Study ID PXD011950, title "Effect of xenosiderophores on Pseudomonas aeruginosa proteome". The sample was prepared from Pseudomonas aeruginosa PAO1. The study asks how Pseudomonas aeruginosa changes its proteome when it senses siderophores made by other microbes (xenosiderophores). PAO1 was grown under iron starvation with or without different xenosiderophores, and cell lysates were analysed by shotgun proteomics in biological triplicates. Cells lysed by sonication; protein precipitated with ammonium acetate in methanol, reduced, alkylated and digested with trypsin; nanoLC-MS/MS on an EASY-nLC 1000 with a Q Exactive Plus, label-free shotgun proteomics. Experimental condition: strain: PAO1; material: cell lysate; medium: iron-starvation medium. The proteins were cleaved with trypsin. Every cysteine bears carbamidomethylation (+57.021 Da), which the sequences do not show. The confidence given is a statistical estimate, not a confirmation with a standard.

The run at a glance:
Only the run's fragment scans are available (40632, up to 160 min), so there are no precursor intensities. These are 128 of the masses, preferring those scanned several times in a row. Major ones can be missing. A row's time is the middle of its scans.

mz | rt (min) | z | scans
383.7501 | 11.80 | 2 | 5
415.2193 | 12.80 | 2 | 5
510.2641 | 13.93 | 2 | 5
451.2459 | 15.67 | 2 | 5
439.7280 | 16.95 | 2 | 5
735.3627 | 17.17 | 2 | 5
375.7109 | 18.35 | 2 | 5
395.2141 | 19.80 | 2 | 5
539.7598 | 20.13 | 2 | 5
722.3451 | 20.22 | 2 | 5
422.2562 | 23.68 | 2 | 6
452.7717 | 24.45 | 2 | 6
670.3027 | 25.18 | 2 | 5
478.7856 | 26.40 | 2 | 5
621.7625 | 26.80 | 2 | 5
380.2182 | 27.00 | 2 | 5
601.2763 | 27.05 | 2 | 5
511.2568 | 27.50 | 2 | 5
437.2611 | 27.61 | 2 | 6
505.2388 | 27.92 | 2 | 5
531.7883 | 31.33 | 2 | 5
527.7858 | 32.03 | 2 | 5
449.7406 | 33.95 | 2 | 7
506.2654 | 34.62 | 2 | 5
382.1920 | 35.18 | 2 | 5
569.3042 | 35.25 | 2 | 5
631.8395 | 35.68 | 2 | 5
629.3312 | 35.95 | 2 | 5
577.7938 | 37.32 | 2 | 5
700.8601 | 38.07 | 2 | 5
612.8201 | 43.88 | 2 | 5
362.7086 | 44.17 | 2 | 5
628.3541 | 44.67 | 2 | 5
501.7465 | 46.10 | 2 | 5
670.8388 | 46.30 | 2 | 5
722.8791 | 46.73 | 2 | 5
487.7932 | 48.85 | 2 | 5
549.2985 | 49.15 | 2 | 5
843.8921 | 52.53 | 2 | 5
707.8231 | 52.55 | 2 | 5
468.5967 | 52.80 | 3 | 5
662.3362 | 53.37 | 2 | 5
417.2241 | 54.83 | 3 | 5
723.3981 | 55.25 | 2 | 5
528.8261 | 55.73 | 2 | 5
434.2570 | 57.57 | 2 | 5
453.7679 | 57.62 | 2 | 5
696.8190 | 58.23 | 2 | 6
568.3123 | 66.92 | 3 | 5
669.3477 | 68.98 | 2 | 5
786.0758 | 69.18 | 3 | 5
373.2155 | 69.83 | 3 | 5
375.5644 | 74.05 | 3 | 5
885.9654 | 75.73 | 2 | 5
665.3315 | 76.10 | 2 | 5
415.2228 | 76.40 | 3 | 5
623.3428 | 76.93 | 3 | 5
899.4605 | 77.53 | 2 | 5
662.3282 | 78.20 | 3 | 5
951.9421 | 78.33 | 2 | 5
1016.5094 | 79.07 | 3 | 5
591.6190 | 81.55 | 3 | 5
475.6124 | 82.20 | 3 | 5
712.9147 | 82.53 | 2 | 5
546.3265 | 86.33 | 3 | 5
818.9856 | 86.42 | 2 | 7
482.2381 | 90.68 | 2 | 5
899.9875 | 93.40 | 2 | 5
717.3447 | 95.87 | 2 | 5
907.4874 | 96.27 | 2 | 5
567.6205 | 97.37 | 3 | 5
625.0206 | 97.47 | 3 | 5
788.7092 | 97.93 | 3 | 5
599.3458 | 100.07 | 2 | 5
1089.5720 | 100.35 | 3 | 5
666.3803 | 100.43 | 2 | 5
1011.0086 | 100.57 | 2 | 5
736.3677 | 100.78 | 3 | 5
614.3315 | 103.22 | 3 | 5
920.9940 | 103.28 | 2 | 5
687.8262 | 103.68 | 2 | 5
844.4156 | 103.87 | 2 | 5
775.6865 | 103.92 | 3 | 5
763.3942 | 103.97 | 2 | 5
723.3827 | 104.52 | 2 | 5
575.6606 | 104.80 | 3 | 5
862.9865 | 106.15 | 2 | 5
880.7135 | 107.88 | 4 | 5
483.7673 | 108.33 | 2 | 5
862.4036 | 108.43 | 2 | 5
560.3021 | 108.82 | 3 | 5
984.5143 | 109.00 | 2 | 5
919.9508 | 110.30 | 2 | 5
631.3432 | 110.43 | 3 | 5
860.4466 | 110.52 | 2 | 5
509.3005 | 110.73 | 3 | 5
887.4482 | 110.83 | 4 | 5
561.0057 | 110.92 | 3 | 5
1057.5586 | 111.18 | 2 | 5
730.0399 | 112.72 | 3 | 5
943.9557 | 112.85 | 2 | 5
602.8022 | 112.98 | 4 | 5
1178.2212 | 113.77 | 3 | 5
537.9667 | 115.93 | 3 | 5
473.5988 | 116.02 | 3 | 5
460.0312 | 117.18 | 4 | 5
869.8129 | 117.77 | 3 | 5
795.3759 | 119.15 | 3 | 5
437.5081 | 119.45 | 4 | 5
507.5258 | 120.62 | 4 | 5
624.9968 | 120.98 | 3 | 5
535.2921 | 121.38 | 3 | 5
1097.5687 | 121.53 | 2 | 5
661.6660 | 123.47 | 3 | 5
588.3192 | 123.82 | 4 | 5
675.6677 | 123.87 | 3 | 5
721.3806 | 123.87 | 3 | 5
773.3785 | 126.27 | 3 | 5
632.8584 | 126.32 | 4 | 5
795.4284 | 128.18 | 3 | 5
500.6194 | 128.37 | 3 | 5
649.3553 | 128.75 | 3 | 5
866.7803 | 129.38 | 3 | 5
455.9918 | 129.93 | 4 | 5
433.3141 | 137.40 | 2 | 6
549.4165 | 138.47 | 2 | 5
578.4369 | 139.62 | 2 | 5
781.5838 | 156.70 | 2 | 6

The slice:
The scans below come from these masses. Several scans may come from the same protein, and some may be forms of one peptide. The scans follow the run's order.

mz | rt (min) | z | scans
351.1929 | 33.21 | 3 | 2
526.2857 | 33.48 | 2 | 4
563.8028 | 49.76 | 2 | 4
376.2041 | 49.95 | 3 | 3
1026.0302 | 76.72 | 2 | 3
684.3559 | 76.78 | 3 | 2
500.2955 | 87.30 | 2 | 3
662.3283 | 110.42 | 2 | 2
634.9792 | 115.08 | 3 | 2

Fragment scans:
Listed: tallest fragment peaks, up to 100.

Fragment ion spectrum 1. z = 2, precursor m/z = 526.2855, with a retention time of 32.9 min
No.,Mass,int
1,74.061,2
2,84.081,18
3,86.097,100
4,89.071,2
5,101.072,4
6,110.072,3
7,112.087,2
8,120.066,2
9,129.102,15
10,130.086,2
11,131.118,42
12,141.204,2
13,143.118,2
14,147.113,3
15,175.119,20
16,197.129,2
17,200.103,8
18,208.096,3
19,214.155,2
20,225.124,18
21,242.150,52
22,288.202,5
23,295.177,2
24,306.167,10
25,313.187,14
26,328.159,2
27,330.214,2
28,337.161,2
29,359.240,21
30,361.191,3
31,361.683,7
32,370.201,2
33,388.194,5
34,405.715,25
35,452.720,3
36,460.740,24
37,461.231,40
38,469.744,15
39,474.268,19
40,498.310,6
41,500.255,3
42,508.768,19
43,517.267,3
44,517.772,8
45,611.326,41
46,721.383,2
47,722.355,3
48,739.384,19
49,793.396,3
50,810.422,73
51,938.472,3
Annotation:
175.119: y1 +R
288.202: y2 +L
359.240: y3 +A
474.268: y4 +D
611.326: y5 +H
306.167: y5++
739.384: y6 +Q
810.422: y7 +A
405.715: y7++
938.472: y8 +Q
469.744: y8++
242.150: b2 +LQ
313.187: b3 +A
722.355: y6-NH3
361.191: y6-H2O++
361.683: y6-NH3++
793.396: y7-NH3
460.740: y8-H2O++
461.231: y8-NH3++
225.124: b2-NH3
295.177: b3-H2O
214.155: a2
517.772: prec-NH3++
200.103: internal QA
328.159: internal QAQ
337.161: internal AQH
86.097: imm(L/I)
101.072: imm(Q)
110.072: imm(H)
112.087: imm(R-NH3)
Peptide matches:
1. LQAQHDALR, 99%
Protein: Probable non-ribosomal peptide synthetase (PA2402, Q9I179)

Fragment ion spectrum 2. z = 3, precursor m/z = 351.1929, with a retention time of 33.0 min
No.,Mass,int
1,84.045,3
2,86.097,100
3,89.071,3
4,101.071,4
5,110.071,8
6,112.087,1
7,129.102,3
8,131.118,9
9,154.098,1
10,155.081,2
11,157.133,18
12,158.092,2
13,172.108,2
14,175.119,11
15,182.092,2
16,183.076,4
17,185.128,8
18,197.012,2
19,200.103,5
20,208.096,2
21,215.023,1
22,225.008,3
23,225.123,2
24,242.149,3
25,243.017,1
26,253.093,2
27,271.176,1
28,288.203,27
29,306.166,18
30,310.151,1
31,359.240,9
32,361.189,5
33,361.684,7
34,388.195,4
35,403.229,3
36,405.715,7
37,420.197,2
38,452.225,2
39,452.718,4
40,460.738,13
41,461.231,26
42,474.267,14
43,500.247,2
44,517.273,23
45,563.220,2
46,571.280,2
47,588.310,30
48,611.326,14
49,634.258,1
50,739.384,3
Same neutral mass as scan 1, at another charge and at about the same time. Recurring here: scan 1's y1, y2, y3, y4, y5, y5++, y6 and y7++.
Annotation:
175.119: y1 +R
288.203: y2 +L
359.240: y3 +A
474.267: y4 +D
611.326: y5 +H
306.166: y5++
739.384: y6 +Q
405.715: y7++ +A
242.149: b2 +LQ
158.092: y1-NH3
271.176: y2-NH3
361.189: y6-H2O++
361.684: y6-NH3++
460.738: y8-H2O++
461.231: y8-NH3++
225.123: b2-NH3
157.133: internal AL-CO
172.108: internal QA-CO
185.128: internal AL
200.103: internal QA
253.093: internal HD
84.045: imm(Q-NH3)
86.097: imm(L/I)
101.071: imm(Q)
110.071: imm(H)
112.087: imm(R-NH3)
Peptide matches:
1. LQAQHDALR, 99%
Protein: Probable non-ribosomal peptide synthetase (PA2402, Q9I179)

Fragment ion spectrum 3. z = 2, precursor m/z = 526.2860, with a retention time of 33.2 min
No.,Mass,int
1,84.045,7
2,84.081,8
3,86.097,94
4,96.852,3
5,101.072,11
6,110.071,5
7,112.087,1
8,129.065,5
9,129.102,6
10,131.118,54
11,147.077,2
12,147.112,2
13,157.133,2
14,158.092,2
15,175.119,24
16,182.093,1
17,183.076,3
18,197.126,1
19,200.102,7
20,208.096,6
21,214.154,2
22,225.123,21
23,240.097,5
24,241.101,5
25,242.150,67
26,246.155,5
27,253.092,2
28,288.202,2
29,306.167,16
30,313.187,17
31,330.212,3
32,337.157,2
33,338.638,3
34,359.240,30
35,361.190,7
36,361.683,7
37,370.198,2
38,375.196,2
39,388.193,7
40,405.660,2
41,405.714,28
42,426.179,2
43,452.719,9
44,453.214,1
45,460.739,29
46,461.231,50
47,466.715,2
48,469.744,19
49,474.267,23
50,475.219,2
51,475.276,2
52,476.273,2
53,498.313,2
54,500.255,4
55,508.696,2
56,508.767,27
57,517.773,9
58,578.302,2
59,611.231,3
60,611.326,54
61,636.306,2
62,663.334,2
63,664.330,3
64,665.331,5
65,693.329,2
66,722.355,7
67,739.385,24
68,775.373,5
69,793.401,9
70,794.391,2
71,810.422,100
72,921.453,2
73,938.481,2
Same neutral mass as scan 2, at another charge and at about the same time. Recurring here: scan 2's y1, y2, y3, y4, y5, y5++, y6 and y7++.
Annotation:
175.119: y1 +R
288.202: y2 +L
359.240: y3 +A
474.267: y4 +D
611.326: y5 +H
306.167: y5++
739.385: y6 +Q
370.198: y6++
810.422: y7 +A
405.714: y7++
938.481: y8 +Q
469.744: y8++
242.150: b2 +LQ
313.187: b3 +A
578.302: b5 +QH
693.329: b6 +D
158.092: y1-NH3
722.355: y6-NH3
361.190: y6-H2O++
361.683: y6-NH3++
793.401: y7-NH3
921.453: y8-NH3
460.739: y8-H2O++
461.231: y8-NH3++
225.123: b2-NH3
214.154: a2
517.773: prec-NH3++
200.102: internal QA
253.092: internal HD
84.045: imm(Q-NH3)
86.097: imm(L/I)
101.072: imm(Q)
110.071: imm(H)
112.087: imm(R-NH3)
Peptide matches:
1. LQAQHDALR, 99%
Protein: Probable non-ribosomal peptide synthetase (PA2402, Q9I179)

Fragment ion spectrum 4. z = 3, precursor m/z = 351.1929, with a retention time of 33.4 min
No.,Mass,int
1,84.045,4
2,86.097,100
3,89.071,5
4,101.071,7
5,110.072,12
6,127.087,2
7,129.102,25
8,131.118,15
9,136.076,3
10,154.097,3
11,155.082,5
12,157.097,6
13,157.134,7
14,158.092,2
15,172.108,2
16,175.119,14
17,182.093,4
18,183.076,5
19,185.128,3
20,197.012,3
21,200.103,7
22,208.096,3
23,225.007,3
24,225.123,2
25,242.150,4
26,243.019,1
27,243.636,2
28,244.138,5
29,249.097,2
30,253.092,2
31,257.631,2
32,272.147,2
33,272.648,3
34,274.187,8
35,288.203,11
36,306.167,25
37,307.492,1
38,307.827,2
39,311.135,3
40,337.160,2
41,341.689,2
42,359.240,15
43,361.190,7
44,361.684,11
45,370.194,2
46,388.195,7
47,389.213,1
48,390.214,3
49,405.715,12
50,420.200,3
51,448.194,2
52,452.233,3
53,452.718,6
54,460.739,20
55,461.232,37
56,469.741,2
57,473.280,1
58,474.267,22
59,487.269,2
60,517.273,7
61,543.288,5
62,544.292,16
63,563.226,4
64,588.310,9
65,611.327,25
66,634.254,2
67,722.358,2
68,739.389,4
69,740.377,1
The same precursor as scan 2 and at about the same time. Recurring here: that scan's y1, y2, y3, y4, y5, y5++, y6 and y7++.
Annotation:
175.119: y1 +R
288.203: y2 +L
359.240: y3 +A
474.267: y4 +D
611.327: y5 +H
306.167: y5++
739.389: y6 +Q
370.194: y6++
405.715: y7++ +A
469.741: y8++ +Q
242.150: b2 +LQ
158.092: y1-NH3
722.358: y6-NH3
361.190: y6-H2O++
361.684: y6-NH3++
460.739: y8-H2O++
461.232: y8-NH3++
225.123: b2-NH3
157.134: internal AL-CO
172.108: internal QA-CO
185.128: internal AL
200.103: internal QA
253.092: internal HD
337.160: internal AQH
84.045: imm(Q-NH3)
86.097: imm(L/I)
101.071: imm(Q)
110.072: imm(H)
Peptide matches:
1. LQAQHDALR, 99%
Protein: Probable non-ribosomal peptide synthetase (PA2402, Q9I179)

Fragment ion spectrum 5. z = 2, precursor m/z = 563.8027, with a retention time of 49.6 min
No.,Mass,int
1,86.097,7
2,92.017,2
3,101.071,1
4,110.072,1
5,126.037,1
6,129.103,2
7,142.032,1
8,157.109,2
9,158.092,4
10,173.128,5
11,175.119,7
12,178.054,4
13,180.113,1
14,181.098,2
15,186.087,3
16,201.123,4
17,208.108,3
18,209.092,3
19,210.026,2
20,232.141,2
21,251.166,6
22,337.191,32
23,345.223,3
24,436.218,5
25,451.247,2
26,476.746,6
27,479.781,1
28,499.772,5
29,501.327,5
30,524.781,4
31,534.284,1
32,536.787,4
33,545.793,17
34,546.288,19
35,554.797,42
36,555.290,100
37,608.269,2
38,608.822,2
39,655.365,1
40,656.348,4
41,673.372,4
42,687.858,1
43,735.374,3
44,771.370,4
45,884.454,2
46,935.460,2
Annotation:
175.119: y1 +R
232.141: y2 +G
345.223: y3 +L
501.327: y4 +R
673.372: y6 +GD
337.191: y6++
451.247: y8++ +LD
499.772: y9++ +P
476.746: b9++
157.109: y1-H2O
158.092: y1-NH3
655.365: y6-H2O
656.348: y6-NH3
771.370: y7-NH3
884.454: y8-NH3
208.108: b2-H2O
209.092: b2-NH3
436.218: b4-H2O
608.269: b6-H2O
935.460: b9-NH3
101.071: a1
554.797: prec-H2O++
555.290: prec-NH3++
86.097: imm(L/I)
Peptide matches:
1. QPLDGDRLGR, 99%
Protein: Probable non-ribosomal peptide synthetase (PA2402, Q9I179)

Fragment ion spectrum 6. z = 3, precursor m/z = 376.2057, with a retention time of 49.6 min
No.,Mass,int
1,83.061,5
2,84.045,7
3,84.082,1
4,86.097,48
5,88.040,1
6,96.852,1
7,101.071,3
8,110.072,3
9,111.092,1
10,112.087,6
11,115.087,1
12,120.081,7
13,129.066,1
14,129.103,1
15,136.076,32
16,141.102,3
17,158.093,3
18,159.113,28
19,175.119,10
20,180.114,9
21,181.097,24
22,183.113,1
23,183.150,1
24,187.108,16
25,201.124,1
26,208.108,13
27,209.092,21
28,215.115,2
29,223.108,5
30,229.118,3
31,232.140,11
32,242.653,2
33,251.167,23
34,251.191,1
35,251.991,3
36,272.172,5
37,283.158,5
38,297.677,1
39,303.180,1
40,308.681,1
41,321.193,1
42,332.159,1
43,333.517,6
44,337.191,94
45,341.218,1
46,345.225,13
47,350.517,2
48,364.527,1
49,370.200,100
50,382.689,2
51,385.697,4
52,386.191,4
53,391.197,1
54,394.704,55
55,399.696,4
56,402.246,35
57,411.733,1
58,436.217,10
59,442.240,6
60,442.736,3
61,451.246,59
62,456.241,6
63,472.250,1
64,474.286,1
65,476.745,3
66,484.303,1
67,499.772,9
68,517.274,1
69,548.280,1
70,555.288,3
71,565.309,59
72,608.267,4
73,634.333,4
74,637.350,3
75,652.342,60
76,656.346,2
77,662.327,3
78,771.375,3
Same neutral mass as scan 5, at another charge and at about the same time. The peaks in common include that scan's b9++, y1, y2, y3, y6++, y8++ and y9++.
Annotation:
175.119: y1 +R
232.140: y2 +G
345.225: y3 +L
251.167: y4++ +R
308.681: y5++ +D
337.191: y6++ +G
394.704: y7++ +D
451.246: y8++ +L
499.772: y9++ +P
333.517: y9+++
476.745: b9++
158.093: y1-NH3
215.115: y2-NH3
484.303: y4-NH3
242.653: y4-NH3++
656.346: y6-NH3
771.375: y7-NH3
385.697: y7-H2O++
386.191: y7-NH3++
442.240: y8-H2O++
442.736: y8-NH3++
208.108: b2-H2O
209.092: b2-NH3
321.193: b3-H2O
436.217: b4-H2O
608.267: b6-H2O
382.689: b7-H2O++
101.071: a1
370.200: prec-H2O+++
201.124: internal LD-CO
229.118: internal LD
84.045: imm(Q-NH3)
86.097: imm(L/I)
88.040: imm(D)
112.087: imm(R-NH3)
Peptide matches:
1. QPLDGDRLGR, 99%
Protein: Probable non-ribosomal peptide synthetase (PA2402, Q9I179)

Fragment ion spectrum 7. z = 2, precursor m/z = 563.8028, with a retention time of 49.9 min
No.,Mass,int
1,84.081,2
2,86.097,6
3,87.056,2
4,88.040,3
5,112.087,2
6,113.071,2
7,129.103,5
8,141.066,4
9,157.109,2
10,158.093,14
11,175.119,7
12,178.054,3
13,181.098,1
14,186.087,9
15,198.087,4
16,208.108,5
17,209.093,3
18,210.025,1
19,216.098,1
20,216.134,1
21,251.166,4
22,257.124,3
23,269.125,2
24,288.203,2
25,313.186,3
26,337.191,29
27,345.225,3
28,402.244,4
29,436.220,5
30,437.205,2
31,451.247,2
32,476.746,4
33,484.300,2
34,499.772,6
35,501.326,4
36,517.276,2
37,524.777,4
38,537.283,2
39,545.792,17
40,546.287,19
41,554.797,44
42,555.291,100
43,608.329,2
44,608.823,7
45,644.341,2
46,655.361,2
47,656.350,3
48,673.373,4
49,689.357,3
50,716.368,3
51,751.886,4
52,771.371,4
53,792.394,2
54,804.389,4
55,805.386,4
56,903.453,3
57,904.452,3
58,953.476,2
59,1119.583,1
Same precursor as scan 5 and at about the same time. The peaks in common include scan 5's b9++, y1, y3, y4, y6, y6++, y8++ and y9++.
Annotation:
175.119: y1 +R
345.225: y3 +LG
501.326: y4 +R
673.373: y6 +GD
337.191: y6++
451.247: y8++ +LD
499.772: y9++ +P
476.746: b9++
157.109: y1-H2O
158.093: y1-NH3
484.300: y4-NH3
655.361: y6-H2O
656.350: y6-NH3
771.371: y7-NH3
208.108: b2-H2O
209.093: b2-NH3
436.220: b4-H2O
437.205: b4-NH3
554.797: prec-H2O++
555.291: prec-NH3++
86.097: imm(L/I)
88.040: imm(D)
112.087: imm(R-NH3)
Peptide matches:
1. QPLDGDRLGR, 99%
Protein: Probable non-ribosomal peptide synthetase (PA2402, Q9I179)

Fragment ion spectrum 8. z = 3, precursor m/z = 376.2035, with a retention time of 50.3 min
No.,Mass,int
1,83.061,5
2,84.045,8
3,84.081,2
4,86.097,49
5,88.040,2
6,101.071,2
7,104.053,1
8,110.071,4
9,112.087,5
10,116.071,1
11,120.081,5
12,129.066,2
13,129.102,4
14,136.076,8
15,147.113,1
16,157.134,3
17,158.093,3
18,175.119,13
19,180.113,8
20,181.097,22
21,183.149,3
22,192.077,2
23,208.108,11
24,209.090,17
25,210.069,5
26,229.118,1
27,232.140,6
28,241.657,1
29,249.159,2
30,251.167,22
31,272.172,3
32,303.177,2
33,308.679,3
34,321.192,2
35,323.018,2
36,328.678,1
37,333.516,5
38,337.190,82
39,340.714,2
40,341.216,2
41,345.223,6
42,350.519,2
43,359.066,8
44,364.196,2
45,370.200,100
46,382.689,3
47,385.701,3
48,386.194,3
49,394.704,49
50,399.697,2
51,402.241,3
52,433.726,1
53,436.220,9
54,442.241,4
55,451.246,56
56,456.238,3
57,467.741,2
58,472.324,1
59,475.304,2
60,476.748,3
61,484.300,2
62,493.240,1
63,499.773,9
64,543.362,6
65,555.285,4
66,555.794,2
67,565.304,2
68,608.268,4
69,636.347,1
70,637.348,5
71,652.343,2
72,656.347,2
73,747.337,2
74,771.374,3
The same neutral mass as scan 5, in a different charge state. Shared peaks include scan 5's b9++, y1, y2, y3, y6++, y8++ and y9++.
Annotation:
175.119: y1 +R
232.140: y2 +G
345.223: y3 +L
251.167: y4++ +R
308.679: y5++ +D
337.190: y6++ +G
394.704: y7++ +D
451.246: y8++ +L
499.773: y9++ +P
333.516: y9+++
476.748: b9++
158.093: y1-NH3
484.300: y4-NH3
656.347: y6-NH3
328.678: y6-NH3++
771.374: y7-NH3
385.701: y7-H2O++
386.194: y7-NH3++
442.241: y8-H2O++
208.108: b2-H2O
209.090: b2-NH3
321.192: b3-H2O
436.220: b4-H2O
493.240: b5-H2O
608.268: b6-H2O
382.689: b7-H2O++
467.741: b9-H2O++
101.071: a1
370.200: prec-H2O+++
229.118: internal LD
84.045: imm(Q-NH3)
86.097: imm(L/I)
88.040: imm(D)
112.087: imm(R-NH3)
Peptide matches:
1. QPLDGDRLGR, 99%
Protein: Probable non-ribosomal peptide synthetase (PA2402, Q9I179)

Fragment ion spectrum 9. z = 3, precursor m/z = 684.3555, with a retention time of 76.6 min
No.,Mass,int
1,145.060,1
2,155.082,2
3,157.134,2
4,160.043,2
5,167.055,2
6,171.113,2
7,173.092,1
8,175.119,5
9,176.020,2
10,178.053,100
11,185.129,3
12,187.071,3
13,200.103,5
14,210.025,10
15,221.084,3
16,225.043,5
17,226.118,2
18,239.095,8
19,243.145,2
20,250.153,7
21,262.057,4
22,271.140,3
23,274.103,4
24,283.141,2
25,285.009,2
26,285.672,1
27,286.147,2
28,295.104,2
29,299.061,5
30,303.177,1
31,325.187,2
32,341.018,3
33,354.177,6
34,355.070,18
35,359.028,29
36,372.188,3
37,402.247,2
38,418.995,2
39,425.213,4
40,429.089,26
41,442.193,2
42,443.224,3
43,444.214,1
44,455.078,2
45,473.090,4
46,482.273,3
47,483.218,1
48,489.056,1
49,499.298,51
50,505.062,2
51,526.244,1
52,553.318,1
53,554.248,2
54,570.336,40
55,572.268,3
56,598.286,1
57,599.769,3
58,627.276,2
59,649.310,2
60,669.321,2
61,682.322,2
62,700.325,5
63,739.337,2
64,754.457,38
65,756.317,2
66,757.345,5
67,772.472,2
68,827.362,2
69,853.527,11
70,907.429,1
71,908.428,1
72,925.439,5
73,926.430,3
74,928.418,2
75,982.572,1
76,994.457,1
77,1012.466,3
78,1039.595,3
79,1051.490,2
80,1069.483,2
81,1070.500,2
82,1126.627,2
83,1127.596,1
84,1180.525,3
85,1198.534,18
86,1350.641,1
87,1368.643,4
Annotation:
175.119: y1 +R
303.177: y2 +Q
402.247: y3 +V
499.298: y4 +P
250.153: y4++
570.336: y5 +A
285.672: y5++
754.457: y7 +AL
853.527: y8 +V
982.572: y9 +E
1039.595: y10 +G
1126.627: y11 +S
200.103: b3 +AGA
271.140: b4 +A
372.188: b5 +T
443.224: b6 +A
572.268: b7 +E
700.325: b8 +Q
757.345: b9 +G
925.439: b11 +PA
1012.466: b12 +S
1069.483: b13 +G
1198.534: b14 +E
1368.643: b16 +VA
286.147: y2-NH3
482.273: y4-NH3
354.177: b5-H2O
425.213: b6-H2O
682.322: b8-H2O
739.337: b9-H2O
907.429: b11-H2O
994.457: b12-H2O
1051.490: b13-H2O
1180.525: b14-H2O
1350.641: b16-H2O
243.145: a4
145.060: internal SG
155.082: internal GP
157.134: internal AL-CO
171.113: internal VA
173.092: internal AT
185.129: internal AL
187.071: internal GE
226.118: internal GPA
274.103: internal SGE
283.141: internal QGP
325.187: internal PVQ
442.193: internal PASGE
908.428: b11-H2O iso1
Peptide matches:
1. AGAATAEQGPASGEVALAPVQR, 99%
Protein: Probable non-ribosomal peptide synthetase (PA2402, Q9I179)

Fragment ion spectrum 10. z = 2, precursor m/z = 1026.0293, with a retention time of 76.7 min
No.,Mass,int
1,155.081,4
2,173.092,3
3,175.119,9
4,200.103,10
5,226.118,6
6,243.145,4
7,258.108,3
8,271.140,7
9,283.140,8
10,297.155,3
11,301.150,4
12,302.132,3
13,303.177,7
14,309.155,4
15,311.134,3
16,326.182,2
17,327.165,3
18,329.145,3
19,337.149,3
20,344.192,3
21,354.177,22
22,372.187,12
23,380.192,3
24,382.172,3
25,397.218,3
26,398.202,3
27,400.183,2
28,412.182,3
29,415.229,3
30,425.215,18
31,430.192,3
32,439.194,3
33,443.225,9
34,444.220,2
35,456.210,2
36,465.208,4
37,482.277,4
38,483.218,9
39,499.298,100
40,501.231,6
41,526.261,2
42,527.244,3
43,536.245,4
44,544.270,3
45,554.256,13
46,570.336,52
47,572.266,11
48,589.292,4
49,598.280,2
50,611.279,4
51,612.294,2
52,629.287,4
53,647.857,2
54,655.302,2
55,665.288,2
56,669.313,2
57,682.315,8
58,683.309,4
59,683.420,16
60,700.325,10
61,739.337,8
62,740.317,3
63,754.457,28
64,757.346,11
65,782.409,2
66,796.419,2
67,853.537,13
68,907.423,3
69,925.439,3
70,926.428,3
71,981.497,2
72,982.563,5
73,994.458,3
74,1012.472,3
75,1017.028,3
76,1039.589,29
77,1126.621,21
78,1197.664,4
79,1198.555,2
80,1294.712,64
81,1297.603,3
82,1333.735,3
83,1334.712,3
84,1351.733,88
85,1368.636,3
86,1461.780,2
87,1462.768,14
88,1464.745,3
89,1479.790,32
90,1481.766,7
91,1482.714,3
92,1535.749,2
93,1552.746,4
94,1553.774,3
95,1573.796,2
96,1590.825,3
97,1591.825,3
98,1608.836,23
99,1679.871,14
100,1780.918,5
Same neutral mass as scan 9, at another charge and at about the same time. The peaks in common include scan 9's y1, y2, y4, y5, y7, y9, y10 and y11.
Annotation:
175.119: y1 +R
303.177: y2 +Q
499.298: y4 +PV
570.336: y5 +A
683.420: y6 +L
754.457: y7 +A
982.563: y9 +EV
1039.589: y10 +G
1126.621: y11 +S
1197.664: y12 +A
1294.712: y13 +P
647.857: y13++
1351.733: y14 +G
1479.790: y15 +Q
1608.836: y16 +E
1679.871: y17 +A
1780.918: y18 +T
200.103: b3 +AGA
271.140: b4 +A
372.187: b5 +T
443.225: b6 +A
572.266: b7 +E
700.325: b8 +Q
757.346: b9 +G
925.439: b11 +PA
1012.472: b12 +S
1297.603: b15 +GEV
1368.636: b16 +A
1552.746: b18 +LA
482.277: y4-NH3
1334.712: y14-NH3
1461.780: y15-H2O
1462.768: y15-NH3
1590.825: y16-H2O
981.497: y21-H2O++
354.177: b5-H2O
425.215: b6-H2O
554.256: b7-H2O
682.315: b8-H2O
739.337: b9-H2O
740.317: b9-NH3
907.423: b11-H2O
994.458: b12-H2O
243.145: a4
344.192: a5
415.229: a6
544.270: a7
1017.028: prec-H2O++
155.081: internal GP
173.092: internal AT
226.118: internal GPA
258.108: internal EQ
283.140: internal QGP
301.150: internal GAAT
302.132: internal TAE
311.134: internal AEQ-H2O
329.145: internal AEQ
412.182: internal EQGP
430.192: internal TAEQ
1591.825: y16-H2O iso1
Peptide matches:
1. AGAATAEQGPASGEVALAPVQR, 99%
Protein: Probable non-ribosomal peptide synthetase (PA2402, Q9I179)

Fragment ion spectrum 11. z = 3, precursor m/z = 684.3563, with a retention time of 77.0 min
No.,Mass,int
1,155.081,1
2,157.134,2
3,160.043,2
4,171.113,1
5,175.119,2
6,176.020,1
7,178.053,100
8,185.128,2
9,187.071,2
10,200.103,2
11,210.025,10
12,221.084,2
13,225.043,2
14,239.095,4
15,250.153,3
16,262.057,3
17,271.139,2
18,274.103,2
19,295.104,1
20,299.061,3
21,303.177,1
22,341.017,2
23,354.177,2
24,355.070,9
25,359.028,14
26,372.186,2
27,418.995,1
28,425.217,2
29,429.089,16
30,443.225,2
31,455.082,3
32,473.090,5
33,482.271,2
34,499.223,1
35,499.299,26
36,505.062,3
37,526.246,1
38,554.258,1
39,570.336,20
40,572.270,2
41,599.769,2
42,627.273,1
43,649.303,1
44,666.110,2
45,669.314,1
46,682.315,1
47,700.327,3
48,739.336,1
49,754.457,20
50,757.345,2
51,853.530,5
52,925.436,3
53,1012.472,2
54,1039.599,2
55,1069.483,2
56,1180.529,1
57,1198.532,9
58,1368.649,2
The same precursor as scan 9 and at about the same time. Recurring here: that scan's y1, y2, y4, y4++, y5, y7, y8 and y10.
Annotation:
175.119: y1 +R
303.177: y2 +Q
499.299: y4 +PV
250.153: y4++
570.336: y5 +A
754.457: y7 +AL
853.530: y8 +V
1039.599: y10 +GE
200.103: b3 +AGA
271.139: b4 +A
372.186: b5 +T
443.225: b6 +A
572.270: b7 +E
700.327: b8 +Q
757.345: b9 +G
925.436: b11 +PA
1012.472: b12 +S
1069.483: b13 +G
1198.532: b14 +E
1368.649: b16 +VA
482.271: y4-NH3
354.177: b5-H2O
425.217: b6-H2O
554.258: b7-H2O
682.315: b8-H2O
739.336: b9-H2O
1180.529: b14-H2O
274.103: internal SGE
Peptide matches:
1. AGAATAEQGPASGEVALAPVQR, 99%
Protein: Probable non-ribosomal peptide synthetase (PA2402, Q9I179)

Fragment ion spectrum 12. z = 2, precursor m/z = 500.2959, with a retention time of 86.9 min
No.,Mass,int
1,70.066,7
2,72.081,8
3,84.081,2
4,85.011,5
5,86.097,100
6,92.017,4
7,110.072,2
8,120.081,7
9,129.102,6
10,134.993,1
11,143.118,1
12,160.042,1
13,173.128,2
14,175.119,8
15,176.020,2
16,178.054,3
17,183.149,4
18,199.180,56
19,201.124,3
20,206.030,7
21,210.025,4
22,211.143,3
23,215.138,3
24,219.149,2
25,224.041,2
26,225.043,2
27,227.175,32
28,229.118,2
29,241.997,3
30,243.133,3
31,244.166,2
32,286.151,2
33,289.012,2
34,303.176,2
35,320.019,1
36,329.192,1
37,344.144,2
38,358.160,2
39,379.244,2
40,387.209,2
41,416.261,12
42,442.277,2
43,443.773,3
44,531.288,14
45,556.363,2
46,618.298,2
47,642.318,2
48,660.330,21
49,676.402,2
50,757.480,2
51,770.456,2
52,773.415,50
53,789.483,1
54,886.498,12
Annotation:
175.119: y1 +R
303.176: y2 +Q
416.261: y3 +L
531.288: y4 +D
660.330: y5 +E
773.415: y6 +L
387.209: y6++
886.498: y7 +L
227.175: b2 +IL
286.151: y2-NH3
642.318: y5-H2O
199.180: a2
201.124: internal DL-CO
215.138: internal LE-CO
229.118: internal DL
243.133: internal LE
358.160: internal LED
86.097: imm(L/I)
Peptide matches:
1. ILLEDLQR, 99%
Protein: Probable non-ribosomal peptide synthetase (PA2402, Q9I179)

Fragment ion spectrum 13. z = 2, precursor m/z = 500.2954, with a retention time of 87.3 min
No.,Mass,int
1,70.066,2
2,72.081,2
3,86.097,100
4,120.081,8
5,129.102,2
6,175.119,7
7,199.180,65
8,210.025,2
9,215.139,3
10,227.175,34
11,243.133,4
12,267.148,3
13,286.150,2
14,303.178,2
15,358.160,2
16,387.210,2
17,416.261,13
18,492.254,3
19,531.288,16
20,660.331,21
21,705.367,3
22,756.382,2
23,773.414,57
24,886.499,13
The same precursor as scan 12 and at about the same time. Shared peaks include that scan's y1, y2, y3, y4, y5, y6, y6++ and y7.
Annotation:
175.119: y1 +R
303.178: y2 +Q
416.261: y3 +L
531.288: y4 +D
660.331: y5 +E
773.414: y6 +L
387.210: y6++
886.499: y7 +L
227.175: b2 +IL
286.150: y2-NH3
756.382: y6-NH3
199.180: a2
215.139: internal LE-CO
243.133: internal LE
358.160: internal LED
86.097: imm(L/I)
Peptide matches:
1. ILLEDLQR, 99%
Protein: Probable non-ribosomal peptide synthetase (PA2402, Q9I179)

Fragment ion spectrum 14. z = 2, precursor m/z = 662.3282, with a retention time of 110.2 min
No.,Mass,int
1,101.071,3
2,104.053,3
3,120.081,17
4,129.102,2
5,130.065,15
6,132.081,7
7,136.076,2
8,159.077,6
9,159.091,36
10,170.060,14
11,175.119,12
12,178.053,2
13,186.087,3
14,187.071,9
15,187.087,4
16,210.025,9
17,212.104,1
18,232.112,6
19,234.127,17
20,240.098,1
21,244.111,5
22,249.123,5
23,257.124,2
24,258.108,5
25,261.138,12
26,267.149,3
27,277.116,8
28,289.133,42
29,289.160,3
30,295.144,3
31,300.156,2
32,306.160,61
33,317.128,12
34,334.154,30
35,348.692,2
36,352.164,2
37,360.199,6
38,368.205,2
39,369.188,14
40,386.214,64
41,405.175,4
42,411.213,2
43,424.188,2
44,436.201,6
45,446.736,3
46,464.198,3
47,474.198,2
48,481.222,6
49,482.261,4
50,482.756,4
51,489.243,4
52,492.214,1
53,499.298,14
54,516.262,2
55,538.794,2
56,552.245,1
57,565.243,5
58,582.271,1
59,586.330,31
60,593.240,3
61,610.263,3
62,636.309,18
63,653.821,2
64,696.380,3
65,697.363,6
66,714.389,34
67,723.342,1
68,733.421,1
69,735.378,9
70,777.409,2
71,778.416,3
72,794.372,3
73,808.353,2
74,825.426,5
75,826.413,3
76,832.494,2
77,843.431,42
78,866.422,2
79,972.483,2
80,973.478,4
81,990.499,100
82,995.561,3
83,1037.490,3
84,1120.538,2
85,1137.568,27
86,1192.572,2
Annotation:
175.119: y1 +R
289.160: y2 +N
386.214: y3 +P
499.298: y4 +I
586.330: y5 +S
714.389: y6 +Q
843.431: y7 +E
990.499: y8 +F
1137.568: y9 +F
334.154: b2 +WF
481.222: b3 +F
610.263: b4 +E
368.205: y3-H2O
369.188: y3-NH3
696.380: y6-H2O
697.363: y6-NH3
348.692: y6-H2O++
825.426: y7-H2O
972.483: y8-H2O
973.478: y8-NH3
1120.538: y9-NH3
306.160: a2
582.271: a4
212.104: internal PN
240.098: internal EQ-H2O
249.123: internal FE-CO
258.108: internal EQ
267.149: internal FF-CO
277.116: internal FE
295.144: internal FF
405.175: internal FEQ
424.188: internal FFE
552.245: internal FFEQ
101.071: imm(Q)
120.081: imm(F)
159.091: imm(W)
Peptide matches:
1. WFFEQSIPNR, 99%
Protein: Probable non-ribosomal peptide synthetase (PA2402, Q9I179)

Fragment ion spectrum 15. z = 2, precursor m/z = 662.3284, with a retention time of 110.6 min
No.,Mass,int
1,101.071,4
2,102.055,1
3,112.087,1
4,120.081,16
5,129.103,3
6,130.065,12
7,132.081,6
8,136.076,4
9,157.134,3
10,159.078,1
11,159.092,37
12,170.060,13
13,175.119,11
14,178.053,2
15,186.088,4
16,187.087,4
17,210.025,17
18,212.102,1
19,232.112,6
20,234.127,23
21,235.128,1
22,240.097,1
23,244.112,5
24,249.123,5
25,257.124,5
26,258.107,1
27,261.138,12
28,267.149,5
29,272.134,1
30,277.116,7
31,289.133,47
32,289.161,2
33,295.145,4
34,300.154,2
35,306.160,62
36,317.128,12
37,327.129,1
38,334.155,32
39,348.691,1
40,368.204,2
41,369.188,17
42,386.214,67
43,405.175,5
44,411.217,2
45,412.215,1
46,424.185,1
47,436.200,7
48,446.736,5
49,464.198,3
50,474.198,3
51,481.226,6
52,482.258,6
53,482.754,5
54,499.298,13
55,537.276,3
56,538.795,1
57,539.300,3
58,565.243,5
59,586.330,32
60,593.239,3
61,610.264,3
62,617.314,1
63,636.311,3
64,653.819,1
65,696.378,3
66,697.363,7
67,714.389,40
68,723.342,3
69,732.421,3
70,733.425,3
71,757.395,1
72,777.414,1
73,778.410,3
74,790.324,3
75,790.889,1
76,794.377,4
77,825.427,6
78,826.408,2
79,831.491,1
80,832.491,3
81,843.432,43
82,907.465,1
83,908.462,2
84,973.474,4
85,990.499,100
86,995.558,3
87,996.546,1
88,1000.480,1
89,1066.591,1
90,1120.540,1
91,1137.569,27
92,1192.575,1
The same precursor as scan 14 and at about the same time. Shared peaks include scan 14's y2, y3, y4, y5, y6, y7, y8 and y9.
Annotation:
175.119: y1 +R
289.161: y2 +N
386.214: y3 +P
499.298: y4 +I
586.330: y5 +S
714.389: y6 +Q
843.432: y7 +E
990.499: y8 +F
1137.569: y9 +F
334.155: b2 +WF
481.226: b3 +F
610.264: b4 +E
272.134: y2-NH3
368.204: y3-H2O
369.188: y3-NH3
696.378: y6-H2O
697.363: y6-NH3
348.691: y6-H2O++
825.427: y7-H2O
826.408: y7-NH3
973.474: y8-NH3
1120.540: y9-NH3
306.160: a2
653.819: prec-NH3++
212.102: internal PN
240.097: internal EQ-H2O
249.123: internal FE-CO
258.107: internal EQ
267.149: internal FF-CO
277.116: internal FE
295.145: internal FF
405.175: internal FEQ
424.185: internal FFE
101.071: imm(Q)
102.055: imm(E)
112.087: imm(R-NH3)
120.081: imm(F)
159.092: imm(W)
Peptide matches:
1. WFFEQSIPNR, 99%
Protein: Probable non-ribosomal peptide synthetase (PA2402, Q9I179)

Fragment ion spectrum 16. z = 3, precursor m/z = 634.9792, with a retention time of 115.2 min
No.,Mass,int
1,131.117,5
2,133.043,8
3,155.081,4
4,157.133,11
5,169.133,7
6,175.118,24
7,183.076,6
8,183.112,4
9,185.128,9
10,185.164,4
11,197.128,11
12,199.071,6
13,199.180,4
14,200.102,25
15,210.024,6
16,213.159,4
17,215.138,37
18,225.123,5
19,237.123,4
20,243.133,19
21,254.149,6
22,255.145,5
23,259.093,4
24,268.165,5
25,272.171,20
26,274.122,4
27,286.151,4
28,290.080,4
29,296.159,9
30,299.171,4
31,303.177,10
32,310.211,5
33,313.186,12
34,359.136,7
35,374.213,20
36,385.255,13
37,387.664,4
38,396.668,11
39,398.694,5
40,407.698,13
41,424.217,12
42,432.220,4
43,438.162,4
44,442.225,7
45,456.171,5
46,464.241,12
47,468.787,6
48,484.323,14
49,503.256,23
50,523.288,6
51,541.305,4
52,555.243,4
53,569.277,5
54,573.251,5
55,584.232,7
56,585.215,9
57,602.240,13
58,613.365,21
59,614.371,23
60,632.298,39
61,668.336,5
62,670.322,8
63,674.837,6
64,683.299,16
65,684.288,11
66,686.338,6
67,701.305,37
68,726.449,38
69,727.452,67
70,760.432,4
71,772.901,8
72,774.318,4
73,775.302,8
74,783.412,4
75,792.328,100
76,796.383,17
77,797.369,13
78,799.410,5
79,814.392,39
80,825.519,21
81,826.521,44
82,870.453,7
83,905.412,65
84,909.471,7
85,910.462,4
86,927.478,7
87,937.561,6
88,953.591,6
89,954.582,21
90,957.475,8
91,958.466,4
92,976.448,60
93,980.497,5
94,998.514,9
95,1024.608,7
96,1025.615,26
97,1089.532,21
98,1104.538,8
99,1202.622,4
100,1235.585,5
Annotation:
175.118: y1 +R
303.177: y2 +Q
374.213: y3 +A
503.256: y4 +E
632.298: y5 +E
792.328: y6 +C
396.668: y6++
905.412: y7 +L
976.448: y8 +A
1089.532: y9 +L
1202.622: y10 +L
200.102: b2 +QA
602.240: b6
701.305: b7 +V
814.392: b8 +L
927.478: b9 +L
998.514: b10 +A
286.151: y2-NH3
774.318: y6-H2O
775.302: y6-NH3
387.664: y6-H2O++
183.076: b2-NH3
456.171: b5-NH3
584.232: b6-H2O
585.215: b6-NH3
683.299: b7-H2O
684.288: b7-NH3
796.383: b8-H2O
797.369: b8-NH3
909.471: b9-H2O
980.497: b10-H2O
157.133: internal LA-CO
185.128: internal LA
185.164: internal VL-CO
213.159: internal VL
259.093: internal EE
274.122: internal LC
290.080: internal CE
133.043: imm(C(cam))
Peptide matches:
1. QAGSEEVLLALCEEAQR, 99%
Protein: Probable non-ribosomal peptide synthetase (PA2402, Q9I179)
Apparently also in the isolation window: CPTPVLMFSSLTHEGAR, charge 3, m/z 634.98; its peaks: b3 359.136, y4 432.220, y5 569.277, y6 670.322, y7 783.412, y9 957.475, y10 1104.538, y11 1235.585

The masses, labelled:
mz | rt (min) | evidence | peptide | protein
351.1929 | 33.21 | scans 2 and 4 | LQAQHDALR | Probable non-ribosomal peptide synthetase (Q9I179)
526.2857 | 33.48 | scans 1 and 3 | LQAQHDALR | Probable non-ribosomal peptide synthetase (Q9I179)
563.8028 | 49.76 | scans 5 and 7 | QPLDGDRLGR | Probable non-ribosomal peptide synthetase (Q9I179)
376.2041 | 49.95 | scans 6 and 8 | QPLDGDRLGR | Probable non-ribosomal peptide synthetase (Q9I179)
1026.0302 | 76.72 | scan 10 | AGAATAEQGPASGEVALAPVQR | Probable non-ribosomal peptide synthetase (Q9I179)
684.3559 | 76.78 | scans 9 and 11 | AGAATAEQGPASGEVALAPVQR | Probable non-ribosomal peptide synthetase (Q9I179)
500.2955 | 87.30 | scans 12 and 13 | ILLEDLQR | Probable non-ribosomal peptide synthetase (Q9I179)
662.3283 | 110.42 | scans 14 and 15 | WFFEQSIPNR | Probable non-ribosomal peptide synthetase (Q9I179)
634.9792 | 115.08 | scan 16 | QAGSEEVLLALCEEAQR | Probable non-ribosomal peptide synthetase (Q9I179)

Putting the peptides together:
- Scans 1, 2, 3, 4, 5, 6, 7, 8, 9, 10, 11, 12, 13, 14, 15 and 16: 6 peptides of Probable non-ribosomal peptide synthetase (PA2402, Q9I179). These scans cover residues 1084-1115, 1128-1137, 1142-1150, 1176-1192 and 1232-1239 of its 5149 residues.